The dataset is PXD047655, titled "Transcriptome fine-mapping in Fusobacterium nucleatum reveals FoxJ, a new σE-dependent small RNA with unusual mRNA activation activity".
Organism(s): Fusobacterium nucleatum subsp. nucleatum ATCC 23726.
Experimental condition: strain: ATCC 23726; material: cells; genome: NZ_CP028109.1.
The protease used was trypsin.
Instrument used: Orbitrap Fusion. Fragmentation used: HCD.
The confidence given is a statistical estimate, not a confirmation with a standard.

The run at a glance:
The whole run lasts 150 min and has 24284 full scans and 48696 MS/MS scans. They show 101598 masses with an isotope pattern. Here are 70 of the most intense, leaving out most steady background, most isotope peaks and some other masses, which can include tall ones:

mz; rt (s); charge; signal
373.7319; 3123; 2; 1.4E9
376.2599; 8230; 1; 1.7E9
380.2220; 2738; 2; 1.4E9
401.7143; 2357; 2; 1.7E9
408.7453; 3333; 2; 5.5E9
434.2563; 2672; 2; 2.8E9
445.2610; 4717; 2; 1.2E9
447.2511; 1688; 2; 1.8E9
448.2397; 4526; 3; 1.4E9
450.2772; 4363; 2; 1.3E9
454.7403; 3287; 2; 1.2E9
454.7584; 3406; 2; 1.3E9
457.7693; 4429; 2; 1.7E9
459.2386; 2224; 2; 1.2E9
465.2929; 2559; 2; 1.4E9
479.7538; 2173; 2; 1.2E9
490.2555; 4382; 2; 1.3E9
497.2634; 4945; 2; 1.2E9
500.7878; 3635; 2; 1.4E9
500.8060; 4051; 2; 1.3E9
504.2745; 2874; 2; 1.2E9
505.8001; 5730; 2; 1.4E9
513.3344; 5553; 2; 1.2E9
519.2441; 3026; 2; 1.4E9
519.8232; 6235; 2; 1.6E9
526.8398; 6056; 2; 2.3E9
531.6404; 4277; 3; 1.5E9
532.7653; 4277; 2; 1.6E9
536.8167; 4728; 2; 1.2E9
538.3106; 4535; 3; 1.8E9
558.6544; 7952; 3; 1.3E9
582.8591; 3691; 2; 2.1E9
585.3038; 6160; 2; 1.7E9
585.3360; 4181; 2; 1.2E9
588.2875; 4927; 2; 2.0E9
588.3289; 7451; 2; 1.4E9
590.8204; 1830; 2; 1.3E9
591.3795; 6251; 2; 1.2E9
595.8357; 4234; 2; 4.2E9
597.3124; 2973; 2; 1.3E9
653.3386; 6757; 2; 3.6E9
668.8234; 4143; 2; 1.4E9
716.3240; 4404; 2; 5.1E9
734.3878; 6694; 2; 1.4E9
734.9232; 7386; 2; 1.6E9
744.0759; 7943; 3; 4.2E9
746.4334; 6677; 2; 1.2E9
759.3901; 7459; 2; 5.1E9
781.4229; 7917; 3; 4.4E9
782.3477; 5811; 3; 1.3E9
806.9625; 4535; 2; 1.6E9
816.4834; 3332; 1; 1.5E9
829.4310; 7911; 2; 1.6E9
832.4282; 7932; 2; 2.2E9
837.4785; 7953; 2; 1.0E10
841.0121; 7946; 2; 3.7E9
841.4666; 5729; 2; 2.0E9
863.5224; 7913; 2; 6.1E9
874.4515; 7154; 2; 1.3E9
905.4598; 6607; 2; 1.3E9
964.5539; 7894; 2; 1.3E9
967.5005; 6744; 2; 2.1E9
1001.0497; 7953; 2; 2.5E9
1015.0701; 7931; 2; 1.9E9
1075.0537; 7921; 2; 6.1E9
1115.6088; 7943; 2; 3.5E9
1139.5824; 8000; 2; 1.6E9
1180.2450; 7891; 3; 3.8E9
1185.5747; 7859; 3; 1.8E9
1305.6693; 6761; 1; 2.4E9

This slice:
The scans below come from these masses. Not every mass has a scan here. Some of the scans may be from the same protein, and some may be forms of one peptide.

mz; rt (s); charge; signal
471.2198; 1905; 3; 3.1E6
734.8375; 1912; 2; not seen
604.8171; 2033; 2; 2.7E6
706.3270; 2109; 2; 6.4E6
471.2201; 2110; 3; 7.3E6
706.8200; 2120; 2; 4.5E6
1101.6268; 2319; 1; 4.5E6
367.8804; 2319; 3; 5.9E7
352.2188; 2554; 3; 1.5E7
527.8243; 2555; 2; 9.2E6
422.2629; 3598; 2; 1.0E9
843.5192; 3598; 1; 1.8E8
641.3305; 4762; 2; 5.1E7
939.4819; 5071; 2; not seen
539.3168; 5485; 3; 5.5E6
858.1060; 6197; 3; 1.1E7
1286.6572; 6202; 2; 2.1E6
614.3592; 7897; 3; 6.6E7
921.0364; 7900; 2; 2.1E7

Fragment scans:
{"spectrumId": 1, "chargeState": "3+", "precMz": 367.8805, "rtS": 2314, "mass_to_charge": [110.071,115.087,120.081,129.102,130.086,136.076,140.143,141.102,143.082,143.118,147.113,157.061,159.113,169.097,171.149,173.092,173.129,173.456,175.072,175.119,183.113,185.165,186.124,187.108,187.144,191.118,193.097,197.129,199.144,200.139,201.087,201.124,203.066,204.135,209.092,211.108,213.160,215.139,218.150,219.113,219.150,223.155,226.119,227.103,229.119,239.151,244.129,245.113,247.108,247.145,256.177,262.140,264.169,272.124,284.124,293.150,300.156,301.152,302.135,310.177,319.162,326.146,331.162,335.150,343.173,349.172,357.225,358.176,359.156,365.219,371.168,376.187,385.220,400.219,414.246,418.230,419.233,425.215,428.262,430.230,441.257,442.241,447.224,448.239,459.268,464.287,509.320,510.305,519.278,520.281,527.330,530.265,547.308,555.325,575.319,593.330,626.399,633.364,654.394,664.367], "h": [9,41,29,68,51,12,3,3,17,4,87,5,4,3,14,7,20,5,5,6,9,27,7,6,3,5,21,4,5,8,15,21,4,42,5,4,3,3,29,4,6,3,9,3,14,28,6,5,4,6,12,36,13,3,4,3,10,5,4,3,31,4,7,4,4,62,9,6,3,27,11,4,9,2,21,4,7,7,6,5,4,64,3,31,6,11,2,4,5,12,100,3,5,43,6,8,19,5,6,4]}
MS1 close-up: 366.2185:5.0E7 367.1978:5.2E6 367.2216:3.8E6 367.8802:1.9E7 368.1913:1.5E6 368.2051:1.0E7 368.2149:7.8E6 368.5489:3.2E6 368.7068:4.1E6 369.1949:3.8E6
Peak labels:
a5	527.330
y1	147.113
y1-H2O	129.102
b4	442.241
y3	349.172
y1-NH3	130.086
b5	555.325
y2	262.140
y4	448.239
b2-NH3 2+	120.081
b2-NH3	239.151
a4	414.246
a6	626.399
b2	256.177
int(EGI)	300.156
a3	357.225
b3	385.220
y3-H2O	331.162
b4-NH3	425.215
y2-H2O	244.129
b6	654.394
y2-NH3	245.113
y5	547.308
y4-H2O	430.230
int(REG)	343.173
int(VSD-H2O)	284.124
int(VSD)	302.135
Proposed peptide: VREGIVVSDK (0.99)

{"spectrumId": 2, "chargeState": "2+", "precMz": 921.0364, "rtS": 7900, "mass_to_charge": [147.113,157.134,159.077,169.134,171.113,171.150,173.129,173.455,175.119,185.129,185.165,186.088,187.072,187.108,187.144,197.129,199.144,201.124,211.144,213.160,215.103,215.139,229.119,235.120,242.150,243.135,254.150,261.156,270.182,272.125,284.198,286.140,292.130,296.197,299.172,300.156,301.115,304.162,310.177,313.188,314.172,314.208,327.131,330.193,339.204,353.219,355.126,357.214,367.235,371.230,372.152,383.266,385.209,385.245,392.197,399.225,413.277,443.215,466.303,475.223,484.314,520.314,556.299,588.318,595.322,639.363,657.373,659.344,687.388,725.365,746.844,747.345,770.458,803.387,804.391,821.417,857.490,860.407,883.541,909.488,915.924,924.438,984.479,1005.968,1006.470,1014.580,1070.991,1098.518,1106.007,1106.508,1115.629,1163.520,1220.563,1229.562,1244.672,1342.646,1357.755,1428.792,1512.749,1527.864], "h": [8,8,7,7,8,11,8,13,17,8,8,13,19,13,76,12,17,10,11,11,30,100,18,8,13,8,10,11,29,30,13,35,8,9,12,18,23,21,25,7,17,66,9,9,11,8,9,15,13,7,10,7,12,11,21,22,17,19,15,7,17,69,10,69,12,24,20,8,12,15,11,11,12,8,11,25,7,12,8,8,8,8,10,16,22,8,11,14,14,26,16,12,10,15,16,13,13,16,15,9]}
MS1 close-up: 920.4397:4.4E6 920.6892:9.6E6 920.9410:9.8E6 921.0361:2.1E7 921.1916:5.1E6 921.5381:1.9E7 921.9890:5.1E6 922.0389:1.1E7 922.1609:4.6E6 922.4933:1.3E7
Peak labels:
b2	215.139
a2	187.144
y4	520.314
b3	314.208
int(VVA)	270.182
y2	310.177
y5	657.373
b5	484.314
b4	413.277
int(AIE)	314.172
y12	1428.792
y10	1244.672
y9	1115.629
b5-H2O	466.303
y11	1357.755
int(VAI)	284.198
b2-H2O	197.129
y6	770.458
b3-H2O	296.197
y13	1527.864
y7	883.541
y8	1014.580
y1	147.113
int(IVVA)	383.266
int(IETM)	475.223
Proposed peptide: TIVVAIETMILHPIYK (0.99)

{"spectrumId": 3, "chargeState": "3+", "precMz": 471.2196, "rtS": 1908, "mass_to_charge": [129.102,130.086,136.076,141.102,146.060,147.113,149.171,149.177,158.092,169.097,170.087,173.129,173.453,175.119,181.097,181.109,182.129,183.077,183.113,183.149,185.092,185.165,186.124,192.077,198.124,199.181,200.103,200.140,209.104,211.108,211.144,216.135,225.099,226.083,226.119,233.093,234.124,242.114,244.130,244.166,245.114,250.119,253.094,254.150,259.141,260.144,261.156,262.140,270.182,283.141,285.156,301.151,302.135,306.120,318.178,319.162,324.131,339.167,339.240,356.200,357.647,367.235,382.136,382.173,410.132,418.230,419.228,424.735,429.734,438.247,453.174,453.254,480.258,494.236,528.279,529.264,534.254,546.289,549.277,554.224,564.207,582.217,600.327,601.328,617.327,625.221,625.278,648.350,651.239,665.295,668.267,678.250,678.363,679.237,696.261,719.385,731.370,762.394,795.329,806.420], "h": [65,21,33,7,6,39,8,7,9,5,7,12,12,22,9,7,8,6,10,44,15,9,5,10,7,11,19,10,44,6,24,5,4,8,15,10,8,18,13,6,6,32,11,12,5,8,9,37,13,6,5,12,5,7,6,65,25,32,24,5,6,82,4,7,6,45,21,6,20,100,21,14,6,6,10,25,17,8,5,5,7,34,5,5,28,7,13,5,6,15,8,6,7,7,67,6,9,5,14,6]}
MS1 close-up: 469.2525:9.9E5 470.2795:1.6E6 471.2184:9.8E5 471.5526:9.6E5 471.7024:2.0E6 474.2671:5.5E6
Peak labels:
b6	696.261
y3	319.162
y1-H2O	129.102
y4	418.230
b2	209.104
y1	147.113
y2	262.140
b5	582.217
y6	617.327
y5-NH3	529.264
b3	324.131
y1-NH3	130.086
b4	453.174
b7	795.329
y2-H2O	244.130
y3-H2O	301.151
y5-H2O	528.279
a6	668.267
y5	546.289
b5-H2O	564.207
a2	181.109
b6-NH3	679.237
b3-H2O	306.120
y2-NH3	245.114
b6-H2O	678.250
y3-NH3	302.135
a5	554.224
int(NVA)	285.156
int(HDE)	382.136
Proposed peptide: AHDEENVAQVGDK (0.99)
Likely co-fragmented peptide: NYMDTGNK (2+), giving y2 261.156, y3 318.178, y4 419.228, y5 534.254, y6 665.295

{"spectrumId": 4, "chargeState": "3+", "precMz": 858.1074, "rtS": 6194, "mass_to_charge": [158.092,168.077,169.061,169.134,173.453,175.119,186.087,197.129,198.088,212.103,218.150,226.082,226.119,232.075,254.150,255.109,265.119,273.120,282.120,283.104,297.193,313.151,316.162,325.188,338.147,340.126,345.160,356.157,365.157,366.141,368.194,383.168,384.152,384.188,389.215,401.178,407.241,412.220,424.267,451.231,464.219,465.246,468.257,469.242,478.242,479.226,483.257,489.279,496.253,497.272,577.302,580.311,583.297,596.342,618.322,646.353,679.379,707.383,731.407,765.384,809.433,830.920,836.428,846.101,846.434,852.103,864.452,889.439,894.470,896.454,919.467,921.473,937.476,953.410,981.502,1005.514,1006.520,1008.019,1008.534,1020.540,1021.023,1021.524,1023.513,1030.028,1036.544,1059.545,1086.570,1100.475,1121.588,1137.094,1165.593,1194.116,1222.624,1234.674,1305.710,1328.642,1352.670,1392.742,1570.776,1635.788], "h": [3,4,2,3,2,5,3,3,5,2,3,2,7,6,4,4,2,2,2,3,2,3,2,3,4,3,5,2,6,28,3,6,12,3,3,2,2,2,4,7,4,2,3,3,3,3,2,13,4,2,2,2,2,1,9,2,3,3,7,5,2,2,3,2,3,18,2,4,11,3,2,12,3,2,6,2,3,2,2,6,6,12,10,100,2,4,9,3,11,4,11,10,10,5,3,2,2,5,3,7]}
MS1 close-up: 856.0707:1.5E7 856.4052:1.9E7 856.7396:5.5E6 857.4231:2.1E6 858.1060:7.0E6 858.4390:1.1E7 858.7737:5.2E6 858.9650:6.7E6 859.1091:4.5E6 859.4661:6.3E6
Peak labels:
y19 2+	1030.028
precursor-H2O 3+	852.103
y5	489.279
y19-NH3 2+	1021.524
b5-NH3	384.152
y8	894.470
y9	1023.513
y24 2+	1222.624
y23 2+	1194.116
y20 2+	1086.570
y6	618.322
y15	1635.788
y7	731.407
y19-H2O 2+	1021.023
b5-H2O	383.168
y18 2+	981.502
y1	175.119
b6-H2O	496.253
y21 2+	1137.094
int(PGIR)	424.267
b2-H2O	168.077
b2	186.087
b4-NH3	283.104
y16 2+	896.454
a2	158.092
y12	1352.670
b17-H2O 2+	830.920
b3-NH3	226.082
y3-NH3	316.162
b4-H2O	282.120
b2-NH3	169.061
b5	401.178
int(GGGT)	273.120
Proposed peptide: QGGGTIPGIRPGEETVEYLEGVASR (0.99)

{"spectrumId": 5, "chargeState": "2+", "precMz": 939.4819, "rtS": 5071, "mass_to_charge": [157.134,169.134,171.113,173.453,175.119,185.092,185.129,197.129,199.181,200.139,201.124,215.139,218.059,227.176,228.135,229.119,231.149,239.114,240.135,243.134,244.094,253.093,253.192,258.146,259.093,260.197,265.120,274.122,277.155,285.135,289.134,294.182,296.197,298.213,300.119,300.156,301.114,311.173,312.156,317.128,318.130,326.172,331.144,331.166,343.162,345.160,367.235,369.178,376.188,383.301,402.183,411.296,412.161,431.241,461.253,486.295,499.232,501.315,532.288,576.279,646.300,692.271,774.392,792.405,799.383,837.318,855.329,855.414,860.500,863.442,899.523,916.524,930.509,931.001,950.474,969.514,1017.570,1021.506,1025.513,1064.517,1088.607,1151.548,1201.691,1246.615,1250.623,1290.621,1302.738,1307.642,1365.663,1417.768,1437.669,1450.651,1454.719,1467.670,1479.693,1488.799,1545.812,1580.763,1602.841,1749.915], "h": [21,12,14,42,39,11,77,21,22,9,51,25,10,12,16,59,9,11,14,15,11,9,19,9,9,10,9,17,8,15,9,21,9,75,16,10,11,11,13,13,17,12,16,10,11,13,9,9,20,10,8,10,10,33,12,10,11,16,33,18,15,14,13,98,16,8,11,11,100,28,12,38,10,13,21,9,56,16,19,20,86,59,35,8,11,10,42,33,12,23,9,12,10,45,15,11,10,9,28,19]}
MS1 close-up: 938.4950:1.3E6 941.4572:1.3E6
Peak labels:
y6	792.405
b2	185.129
b3	298.213
y10	1151.548
y13	1467.670
y3	431.241
y12	1307.642
y4	532.288
y7	863.442
a2	157.134
y2	294.182
y8	950.474
y9	1064.517
y10 2+	576.279
int(IC[Carbamidomethyl]G)	331.144
int(PYTHF)	646.300
int(C[Carbamidomethyl]GV)	317.128
y6-H2O	774.392
y13-NH3	1450.651
int(PYTH)	499.232
y11	1250.623
b4	411.296
y12-NH3	1290.621
a4	383.301
y14	1580.763
y2-NH3	277.155
Proposed peptide: LAIIC[Carbamidomethyl]GVSNSAPYTHFK (0.99)

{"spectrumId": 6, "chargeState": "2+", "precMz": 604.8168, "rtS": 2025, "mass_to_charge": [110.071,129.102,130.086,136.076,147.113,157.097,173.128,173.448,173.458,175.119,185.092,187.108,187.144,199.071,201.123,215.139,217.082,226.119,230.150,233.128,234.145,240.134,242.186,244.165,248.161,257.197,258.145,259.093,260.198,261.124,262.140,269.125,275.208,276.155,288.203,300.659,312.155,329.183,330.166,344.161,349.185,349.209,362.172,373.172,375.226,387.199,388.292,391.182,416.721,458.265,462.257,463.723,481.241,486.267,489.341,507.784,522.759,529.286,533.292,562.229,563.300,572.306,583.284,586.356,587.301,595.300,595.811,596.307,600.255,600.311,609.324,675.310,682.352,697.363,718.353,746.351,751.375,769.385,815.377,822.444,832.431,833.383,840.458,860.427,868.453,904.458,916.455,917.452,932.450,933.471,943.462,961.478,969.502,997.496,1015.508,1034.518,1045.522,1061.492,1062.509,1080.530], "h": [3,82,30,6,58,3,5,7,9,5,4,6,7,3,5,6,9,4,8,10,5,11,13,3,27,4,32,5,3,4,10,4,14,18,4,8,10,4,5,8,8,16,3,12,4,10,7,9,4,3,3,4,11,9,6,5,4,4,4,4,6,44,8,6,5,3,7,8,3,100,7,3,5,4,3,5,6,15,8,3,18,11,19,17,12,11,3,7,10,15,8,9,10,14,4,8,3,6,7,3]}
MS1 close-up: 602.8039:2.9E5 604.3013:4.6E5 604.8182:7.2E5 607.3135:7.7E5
Peak labels:
b5	600.311
y1-H2O	129.102
y1	147.113
y1-NH3	130.086
y2	248.161
a7	832.431
b7	860.427
y3	349.209
y8-H2O	933.471
b8 2+	481.241
int(TEV-H2O)	312.155
b3	387.199
b8	961.478
b4	486.267
y2-H2O	230.150
y9-H2O	1034.518
b5 2+	300.659
b8-H2O	943.462
b6 2+	349.185
int(PYT-H2O)	344.161
b5-NH3	583.284
precursor-NH3 2+	596.307
precursor-H2O 2+	595.811
y5	609.324
imm Y	136.076
int(TEV)	330.166
b6	697.363
b9-H2O 2+	522.759
int(PYT)	362.172
y7	822.444
Proposed peptide: RTEVNPYTTK (0.99)
Likely co-fragmented peptide: ERM[Oxidation]EIASVEK (2+), giving y2 276.155, y3 375.226, y4 462.257, y5 533.292, b4 562.229, b5 675.310, b6 746.351, b7 833.383, b8 932.450, b9 1061.492

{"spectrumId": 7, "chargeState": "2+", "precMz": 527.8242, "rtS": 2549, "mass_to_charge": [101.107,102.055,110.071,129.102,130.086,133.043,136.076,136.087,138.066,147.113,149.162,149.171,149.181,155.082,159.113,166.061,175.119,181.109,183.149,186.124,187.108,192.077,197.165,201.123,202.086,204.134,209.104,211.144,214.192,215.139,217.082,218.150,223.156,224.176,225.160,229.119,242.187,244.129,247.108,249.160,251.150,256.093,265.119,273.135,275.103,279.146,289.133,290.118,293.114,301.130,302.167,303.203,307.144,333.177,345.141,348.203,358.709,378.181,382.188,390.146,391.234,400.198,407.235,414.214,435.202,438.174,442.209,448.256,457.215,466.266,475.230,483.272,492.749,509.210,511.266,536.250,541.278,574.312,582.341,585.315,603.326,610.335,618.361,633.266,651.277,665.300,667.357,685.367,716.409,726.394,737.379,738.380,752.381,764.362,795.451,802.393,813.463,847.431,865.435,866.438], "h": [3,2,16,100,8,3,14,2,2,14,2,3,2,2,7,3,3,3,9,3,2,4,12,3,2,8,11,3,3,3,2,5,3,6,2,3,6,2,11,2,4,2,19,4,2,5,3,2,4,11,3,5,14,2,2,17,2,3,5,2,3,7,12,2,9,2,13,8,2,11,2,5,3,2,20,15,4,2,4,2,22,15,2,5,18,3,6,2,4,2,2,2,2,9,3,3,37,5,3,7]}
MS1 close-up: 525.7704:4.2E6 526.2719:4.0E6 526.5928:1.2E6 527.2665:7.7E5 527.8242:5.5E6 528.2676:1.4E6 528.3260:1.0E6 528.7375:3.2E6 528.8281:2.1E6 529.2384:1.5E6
Peak labels:
y1-H2O	129.102
y7	813.463
y5	603.326
int(PIHY)	511.266
int(PIH)	348.203
imm H	110.071
int(PIHYV)	610.335
y1	147.113
imm Y	136.076
y7 2+	407.235
y4	466.266
y1-NH3	130.086
y2	204.134
y4-H2O	448.256
int(HYV)	400.198
b2	242.187
int(PIHYVG)	667.357
b2-H2O	224.176
y3	303.203
b4-NH3 2+	218.150
y6	716.409
a2	214.192
y2-H2O	186.124
a1	101.107
y5 2+	302.167
y2-NH3	187.108
int(IHY)	414.214
b2-NH3	225.160
y6 2+	358.709
Proposed peptide: KIPIHYVGK (0.99)

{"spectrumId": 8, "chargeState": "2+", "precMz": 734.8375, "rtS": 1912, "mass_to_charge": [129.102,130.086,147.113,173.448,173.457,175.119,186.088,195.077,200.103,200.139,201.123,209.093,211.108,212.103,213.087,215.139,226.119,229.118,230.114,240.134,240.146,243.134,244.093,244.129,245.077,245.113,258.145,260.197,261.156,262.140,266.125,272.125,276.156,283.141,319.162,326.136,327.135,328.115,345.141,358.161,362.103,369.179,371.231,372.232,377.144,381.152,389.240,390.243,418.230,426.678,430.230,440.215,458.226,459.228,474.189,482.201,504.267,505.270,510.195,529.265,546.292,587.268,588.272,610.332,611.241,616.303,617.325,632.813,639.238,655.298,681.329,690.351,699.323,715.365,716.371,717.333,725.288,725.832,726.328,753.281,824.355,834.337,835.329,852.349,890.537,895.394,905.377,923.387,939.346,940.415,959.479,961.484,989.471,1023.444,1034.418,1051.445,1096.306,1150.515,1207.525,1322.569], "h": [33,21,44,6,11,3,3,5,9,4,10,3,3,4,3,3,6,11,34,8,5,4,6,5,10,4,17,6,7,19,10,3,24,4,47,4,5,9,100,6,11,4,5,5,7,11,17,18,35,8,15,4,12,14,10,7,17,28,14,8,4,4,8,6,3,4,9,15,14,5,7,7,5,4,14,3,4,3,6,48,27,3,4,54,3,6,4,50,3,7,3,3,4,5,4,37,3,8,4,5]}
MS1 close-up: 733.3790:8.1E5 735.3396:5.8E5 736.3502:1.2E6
Against scan 3, the neutral mass is about 57.02 Da heavier. Recurring here: that scan's y1, y2, y3, y4, y5 and y6. Moved by the same mass: scan 3's b2 to 266.125, b3 to 381.152, b4 to 510.195, b5 to 639.238, b6 to 753.281.
Peak labels:
b7	852.349
b8	923.387
b6	753.281
y3	319.162
y1	147.113
b9	1051.445
y4	418.230
y1-H2O	129.102
a7	824.355
y1-NH3	130.086
y2	262.140
b5	639.238
b4	510.195
b3	381.152
b2	266.125
int(DE)	245.077
int(AQ)	200.103
y6	617.325
b10	1150.515
b7 2+	426.678
y5-NH3	529.265
a4	482.201
b6 2+	377.144
precursor-NH3 2+	726.328
a8	895.394
int(EN)	244.093
y12 2+	699.323
y2-H2O	244.129
a9	1023.444
b12	1322.569
y5	546.292
b8-H2O	905.377
b7-NH3	835.329
y2-NH3	245.113
b11	1207.525
b9-NH3	1034.418
a6	725.288
y9	959.479
b7-H2O	834.337
a5	611.241
precursor-H2O 2+	725.832
int(VGD)	272.125
Proposed peptide: AH[Carbamidomethyl]DEENVAQVGDK (0.55); or [Carbamidomethyl]-AHDEENVAQVGDK (0.20)

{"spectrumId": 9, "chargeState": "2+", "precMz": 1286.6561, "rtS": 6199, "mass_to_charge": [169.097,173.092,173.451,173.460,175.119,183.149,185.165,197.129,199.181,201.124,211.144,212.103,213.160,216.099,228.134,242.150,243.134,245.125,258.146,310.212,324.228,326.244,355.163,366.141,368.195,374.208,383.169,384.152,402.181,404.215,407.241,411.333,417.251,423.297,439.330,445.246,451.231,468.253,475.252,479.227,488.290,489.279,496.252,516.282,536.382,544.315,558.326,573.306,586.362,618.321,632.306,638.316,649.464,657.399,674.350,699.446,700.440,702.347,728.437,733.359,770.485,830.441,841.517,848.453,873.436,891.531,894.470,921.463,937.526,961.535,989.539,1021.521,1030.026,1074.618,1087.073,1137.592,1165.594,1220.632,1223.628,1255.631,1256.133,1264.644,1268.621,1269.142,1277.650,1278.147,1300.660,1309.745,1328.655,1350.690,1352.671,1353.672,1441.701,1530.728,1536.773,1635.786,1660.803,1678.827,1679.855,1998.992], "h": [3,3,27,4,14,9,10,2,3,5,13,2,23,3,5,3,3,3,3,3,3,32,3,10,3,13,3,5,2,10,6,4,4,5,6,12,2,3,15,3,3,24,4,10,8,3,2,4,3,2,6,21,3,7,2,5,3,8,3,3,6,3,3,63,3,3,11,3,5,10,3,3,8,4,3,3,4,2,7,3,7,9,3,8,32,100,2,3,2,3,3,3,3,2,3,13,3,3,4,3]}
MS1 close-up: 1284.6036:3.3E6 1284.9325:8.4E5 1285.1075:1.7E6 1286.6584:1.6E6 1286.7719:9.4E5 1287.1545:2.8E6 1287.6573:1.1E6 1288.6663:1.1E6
The same neutral mass as scan 4, in a different charge state and at about the same time. The peaks in common include that scan's y1, y5, y6, y8, y12, y15 and y19 2+.
Peak labels:
precursor-NH3 2+	1278.147
precursor-H2O 2+	1277.650
y5	489.279
y1	175.119
y15	1635.786
y8	894.470
y19 2+	1030.026
y11	1223.628
b10	937.526
int(GVA)	228.134
b5-NH3	384.152
y22 2+	1165.594
b6-H2O	496.252
y19-NH3 2+	1021.521
b17	1678.827
b5-H2O	383.169
b18 2+	921.463
y2-NH3	245.125
y12 isotope	1353.672
y12	1352.671
int(VAS)	258.146
int(GGT)	216.099
b13	1220.632
y6	618.321
Proposed peptide: QGGGTIPGIRPGEETVEYLEGVASR (0.90)

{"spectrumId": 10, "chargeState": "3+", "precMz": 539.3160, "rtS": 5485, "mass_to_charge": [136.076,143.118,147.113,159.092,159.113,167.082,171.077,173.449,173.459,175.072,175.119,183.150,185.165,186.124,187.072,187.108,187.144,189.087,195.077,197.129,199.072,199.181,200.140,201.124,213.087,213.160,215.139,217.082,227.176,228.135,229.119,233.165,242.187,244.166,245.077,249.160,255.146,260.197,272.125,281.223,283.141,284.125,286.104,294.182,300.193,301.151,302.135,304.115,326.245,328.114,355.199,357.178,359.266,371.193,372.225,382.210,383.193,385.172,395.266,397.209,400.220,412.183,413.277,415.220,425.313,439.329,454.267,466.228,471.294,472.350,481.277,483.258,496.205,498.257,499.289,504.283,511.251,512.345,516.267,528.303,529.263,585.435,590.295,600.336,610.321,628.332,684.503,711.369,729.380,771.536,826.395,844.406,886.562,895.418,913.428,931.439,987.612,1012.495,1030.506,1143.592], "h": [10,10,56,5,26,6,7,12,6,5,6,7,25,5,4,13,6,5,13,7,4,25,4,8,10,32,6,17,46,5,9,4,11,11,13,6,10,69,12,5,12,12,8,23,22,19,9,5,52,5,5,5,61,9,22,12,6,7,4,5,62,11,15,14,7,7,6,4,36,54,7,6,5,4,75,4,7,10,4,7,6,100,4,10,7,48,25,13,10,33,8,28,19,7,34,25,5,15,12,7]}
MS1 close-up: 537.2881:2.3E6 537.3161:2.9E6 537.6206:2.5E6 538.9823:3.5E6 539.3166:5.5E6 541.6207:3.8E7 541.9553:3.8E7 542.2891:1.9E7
Peak labels: -
Proposed peptide: no peptide assigned
A peptide near this m/z would explain some peaks: KGDVVETDSVLIVLK (3+), giving y1 147.113, b2 186.124, y2 260.197, b3 301.151, y3 359.266, b4 400.220, y4 472.350, b5 499.289, y5 585.435, b6 628.332, y6 684.503, b7 729.380, y7 771.536, b8 844.406, y8 886.562, b9 931.439, y9 987.612, b10 1030.506, b11 1143.592

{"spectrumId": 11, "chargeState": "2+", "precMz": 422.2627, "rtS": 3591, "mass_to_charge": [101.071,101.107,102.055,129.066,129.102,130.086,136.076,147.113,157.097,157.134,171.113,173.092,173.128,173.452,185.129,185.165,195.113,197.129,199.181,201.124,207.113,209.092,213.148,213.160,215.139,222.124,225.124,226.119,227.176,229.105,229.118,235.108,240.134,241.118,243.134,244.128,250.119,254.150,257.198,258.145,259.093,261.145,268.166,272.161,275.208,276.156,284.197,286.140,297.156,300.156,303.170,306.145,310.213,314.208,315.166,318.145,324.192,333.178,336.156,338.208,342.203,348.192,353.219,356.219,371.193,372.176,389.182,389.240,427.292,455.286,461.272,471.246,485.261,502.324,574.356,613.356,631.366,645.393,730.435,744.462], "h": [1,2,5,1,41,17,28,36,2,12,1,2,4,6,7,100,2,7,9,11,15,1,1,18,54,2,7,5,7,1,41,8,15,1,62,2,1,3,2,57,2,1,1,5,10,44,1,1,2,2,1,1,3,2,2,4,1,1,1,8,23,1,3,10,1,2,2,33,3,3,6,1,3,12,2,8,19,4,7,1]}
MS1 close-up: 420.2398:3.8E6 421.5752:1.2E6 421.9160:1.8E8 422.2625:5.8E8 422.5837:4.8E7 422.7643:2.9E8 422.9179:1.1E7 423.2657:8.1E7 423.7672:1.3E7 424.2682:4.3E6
Peak labels:
a2	185.165
int(EI)	243.134
y2-H2O	258.145
int(EI-CO)	215.139
y2	276.156
y1-H2O	129.102
int(VE)	229.118
y1	147.113
y3	389.240
b3	342.203
y5	631.366
b2	213.160
y1-NH3	130.086
y4	502.324
int(VE-CO)	201.124
int(EII)	356.219
int(II-CO)	199.181
y5-H2O	613.356
int(EII-H2O)	338.208
y6	730.435
int(II)	227.176
int(EI-H2O)	225.124
imm E	102.055
int(EIIE)	485.261
a4	427.292
b4	455.286
imm K	101.107
a3	314.208
b3-H2O	324.192
Proposed peptide: LVEIIEK (0.99)

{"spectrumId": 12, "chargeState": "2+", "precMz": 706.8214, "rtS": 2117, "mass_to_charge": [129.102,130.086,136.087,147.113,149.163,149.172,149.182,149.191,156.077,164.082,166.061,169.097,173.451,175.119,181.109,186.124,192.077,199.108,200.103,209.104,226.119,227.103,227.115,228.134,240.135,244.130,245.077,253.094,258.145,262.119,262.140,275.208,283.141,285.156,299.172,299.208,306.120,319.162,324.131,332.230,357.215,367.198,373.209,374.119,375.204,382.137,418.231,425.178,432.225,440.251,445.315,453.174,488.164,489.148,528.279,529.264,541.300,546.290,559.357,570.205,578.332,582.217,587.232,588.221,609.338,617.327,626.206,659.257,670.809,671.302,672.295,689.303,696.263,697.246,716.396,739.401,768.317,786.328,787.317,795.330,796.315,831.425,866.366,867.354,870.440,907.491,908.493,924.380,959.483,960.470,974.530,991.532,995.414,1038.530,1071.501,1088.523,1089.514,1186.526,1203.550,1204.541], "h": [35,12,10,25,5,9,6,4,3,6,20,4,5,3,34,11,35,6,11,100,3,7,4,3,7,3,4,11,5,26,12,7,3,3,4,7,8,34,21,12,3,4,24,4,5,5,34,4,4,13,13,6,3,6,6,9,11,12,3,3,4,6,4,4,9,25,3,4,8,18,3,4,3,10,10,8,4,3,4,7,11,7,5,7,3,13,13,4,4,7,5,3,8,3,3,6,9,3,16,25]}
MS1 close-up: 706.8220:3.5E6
Relative to scan 3, this peptide measures about 0.99 Da heavier. Recurring here: scan 3's b4, b5, y1, y2, y3, y4, y5 and y6. Moved by the same mass: scan 3's b6 to 697.246, b7 to 796.315.
Peak labels:
b2	209.104
y1-H2O	129.102
y4	418.231
a2	181.109
y3	319.162
y11	1204.541
y6	617.327
y1	147.113
b3	324.131
y12 2+	671.302
y2	262.140
y1-NH3	130.086
y5	546.290
int(HD)	253.094
int(AQ)	200.103
b7	796.315
b6	697.246
y7	716.396
y5-NH3	529.264
y10	1089.514
b3-H2O	306.120
b9	995.414
b8	867.354
y8	831.425
y9	960.470
b4	453.174
b5	582.217
int(DEEN[Deamidated])	489.148
y5-H2O	528.279
int(HDE)	382.137
int(DE)	245.077
int(DEE)	374.119
a7	768.317
int(VAQ)	299.172
b8-H2O 2+	425.178
y11-H2O	1186.526
int(QVG)	285.156
y2-H2O	244.130
int(QV)	228.134
y10-H2O	1071.501
Proposed peptide: AHDEEN[Deamidated]VAQVGDK (0.99)

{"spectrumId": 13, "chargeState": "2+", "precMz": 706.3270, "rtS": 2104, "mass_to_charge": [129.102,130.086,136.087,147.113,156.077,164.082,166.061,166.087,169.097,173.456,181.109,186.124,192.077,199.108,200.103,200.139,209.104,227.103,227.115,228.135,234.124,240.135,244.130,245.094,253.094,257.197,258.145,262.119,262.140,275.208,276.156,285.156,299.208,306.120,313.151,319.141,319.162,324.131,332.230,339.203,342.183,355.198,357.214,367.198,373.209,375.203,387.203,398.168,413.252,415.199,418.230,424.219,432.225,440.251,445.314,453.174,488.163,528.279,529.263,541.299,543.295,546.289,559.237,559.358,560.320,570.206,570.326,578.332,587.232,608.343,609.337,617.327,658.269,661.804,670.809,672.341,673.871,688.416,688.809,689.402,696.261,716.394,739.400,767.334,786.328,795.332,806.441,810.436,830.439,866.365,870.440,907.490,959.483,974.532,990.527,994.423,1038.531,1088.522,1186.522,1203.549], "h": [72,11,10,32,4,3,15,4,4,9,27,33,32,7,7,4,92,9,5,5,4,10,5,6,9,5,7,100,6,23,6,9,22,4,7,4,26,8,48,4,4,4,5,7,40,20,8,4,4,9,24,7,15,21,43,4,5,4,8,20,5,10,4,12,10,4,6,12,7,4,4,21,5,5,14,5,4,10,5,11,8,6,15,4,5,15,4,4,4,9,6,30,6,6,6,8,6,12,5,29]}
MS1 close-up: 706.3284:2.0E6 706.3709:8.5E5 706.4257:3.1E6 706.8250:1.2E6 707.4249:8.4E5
The same neutral mass as scan 3, at another charge, but 3 min later. Recurring here: that scan's b6, b7, y1, y2, y3, y4, y5 and y6.
Peak labels:
b2	209.104
y1-H2O	129.102
y1	147.113
y11	1203.549
a2	181.109
y3	319.162
y4	418.230
y6	617.327
b7	795.332
y12 2+	670.809
y10	1088.522
y1-NH3	130.086
y5	546.289
b8	866.365
int(NVA)	285.156
y5-NH3	529.263
b6	696.261
b9	994.423
b3	324.131
y9	959.483
y2	262.140
y7	716.394
y11-NH3	1186.522
int(DEEN)	488.163
y12-H2O 2+	661.804
y2-H2O	244.130
b3-H2O	306.120
b4	453.174
y8	830.439
b7 2+	398.168
a7	767.334
y5-H2O	528.279
Proposed peptide: AHDEENVAQVGDK (0.99)
Likely co-fragmented peptide: KEVM[Oxidation]PAPTPAPEK (2+), giving b2 258.145, y2 276.156, b3 357.214, y3 373.209, y5 541.299, b6 672.341, y7 739.400, y8 810.436, b8 870.440, y9 907.490, b10 1038.531

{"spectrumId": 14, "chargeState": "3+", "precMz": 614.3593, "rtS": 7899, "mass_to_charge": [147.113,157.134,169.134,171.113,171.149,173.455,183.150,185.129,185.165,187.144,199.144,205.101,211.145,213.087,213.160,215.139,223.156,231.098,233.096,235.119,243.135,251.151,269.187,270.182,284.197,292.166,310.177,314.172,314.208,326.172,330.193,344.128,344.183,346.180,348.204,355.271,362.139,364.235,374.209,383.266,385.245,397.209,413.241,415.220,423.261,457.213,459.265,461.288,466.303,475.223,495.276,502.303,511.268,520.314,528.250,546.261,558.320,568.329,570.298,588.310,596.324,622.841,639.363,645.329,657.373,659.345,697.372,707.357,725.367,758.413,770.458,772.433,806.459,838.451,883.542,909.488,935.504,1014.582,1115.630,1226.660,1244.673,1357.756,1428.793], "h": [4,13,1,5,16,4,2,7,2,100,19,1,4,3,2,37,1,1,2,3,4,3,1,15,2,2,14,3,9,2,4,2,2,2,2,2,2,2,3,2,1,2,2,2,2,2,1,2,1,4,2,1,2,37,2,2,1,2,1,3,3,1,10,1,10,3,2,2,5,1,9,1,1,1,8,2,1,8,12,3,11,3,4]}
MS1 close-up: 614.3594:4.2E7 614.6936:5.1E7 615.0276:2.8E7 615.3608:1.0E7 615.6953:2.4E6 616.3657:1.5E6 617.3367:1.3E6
The same neutral mass as scan 2, at another charge and at about the same time. Recurring here: that scan's y5, y6, y7, y8, y9, y10, y11 and y12.
Peak labels:
a2	187.144
b2	215.139
y4	520.314
int(VV)	199.144
int(VV-CO)	171.149
int(VVA)	270.182
y2	310.177
int(AI-CO)	157.134
y9	1115.630
y10	1244.673
y5	657.373
b3	314.208
y6	770.458
y7	883.542
y8	1014.582
int(AI)	185.129
int(VA)	171.113
int(IE)	243.135
y12	1428.793
y1	147.113
int(PI)	211.145
int(IETM)	475.223
int(PIY)	374.209
y11	1357.756
int(AIE)	314.172
int(HP)	235.119
y10-H2O	1226.660
int(LH)	251.151
int(ET-H2O)	213.087
int(ILH)	364.235
int(PI-CO)	183.150
int(IET)	344.183
y3	423.261
int(TM)	233.096
int(TMI)	346.180
int(AIET)	415.220
int(ETM-H2O)	344.128
int(IET-H2O)	326.172
int(LHP)	348.204
int(HPIY)	511.268
int(MILH)	495.276
int(ETM)	362.139
y2-H2O	292.166
int(VAI)	284.197
int(IV)	213.160
int(IVVA)	383.266
int(VAIE)	413.241
int(ILHP)	461.288
int(IV-CO)	185.165
int(ET)	231.098
y4-H2O	502.303
int(TM-CO)	205.101
int(TMIL)	459.265
y10 2+	622.841
int(LH-CO)	223.156
b5-H2O	466.303
y9 2+	558.320
Proposed peptide: TIVVAIETMILHPIYK (0.99)

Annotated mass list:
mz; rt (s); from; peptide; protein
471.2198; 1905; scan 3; AHDEENVAQVGDK; rpsQ
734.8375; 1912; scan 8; AH[Carbamidomethyl]DEENVAQVGDK (uncertain); rpsQ, if the peptide is right
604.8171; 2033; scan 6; RTEVNPYTTK; RND transporter, HAE1/HME family, permease protein (D5RFV4)
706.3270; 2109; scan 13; AHDEENVAQVGDK; rpsQ
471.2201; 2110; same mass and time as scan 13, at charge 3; AHDEENVAQVGDK; rpsQ
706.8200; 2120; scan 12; AHDEEN[Deamidated]VAQVGDK; rpsQ
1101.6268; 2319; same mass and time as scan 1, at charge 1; VREGIVVSDK; rpsQ
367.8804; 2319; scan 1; VREGIVVSDK; rpsQ
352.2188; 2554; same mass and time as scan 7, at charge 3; KIPIHYVGK; secY
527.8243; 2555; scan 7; KIPIHYVGK; secY
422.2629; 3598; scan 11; LVEIIEK; rpsQ
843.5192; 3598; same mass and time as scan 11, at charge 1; LVEIIEK; rpsQ
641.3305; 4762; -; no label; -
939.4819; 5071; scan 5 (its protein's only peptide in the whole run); LAIIC[Carbamidomethyl]GVSNSAPYTHFK; Transcriptional regulator, TetR family (D5RAD4) (rests on one peptide)
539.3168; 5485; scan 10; no label; -
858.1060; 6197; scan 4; QGGGTIPGIRPGEETVEYLEGVASR; secY
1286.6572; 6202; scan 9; QGGGTIPGIRPGEETVEYLEGVASR; secY
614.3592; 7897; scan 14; TIVVAIETMILHPIYK; rpsQ
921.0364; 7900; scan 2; TIVVAIETMILHPIYK; rpsQ

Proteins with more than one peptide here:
- Scans 1, 2, 3, 11, 12, 13 and 14: 4 peptides of Small ribosomal subunit protein uS17 (rpsQ, Q8RIG4). These scans cover residues 7-16, 20-35, 46-58 and 75-81 of its 83 residues. Scan 8 may belong here too.
- Scans 4, 7 and 9: 2 peptides of Protein translocase subunit SecY (secY, D5RFA9). These scans cover residues 238-246 and 341-365 of its 426 residues.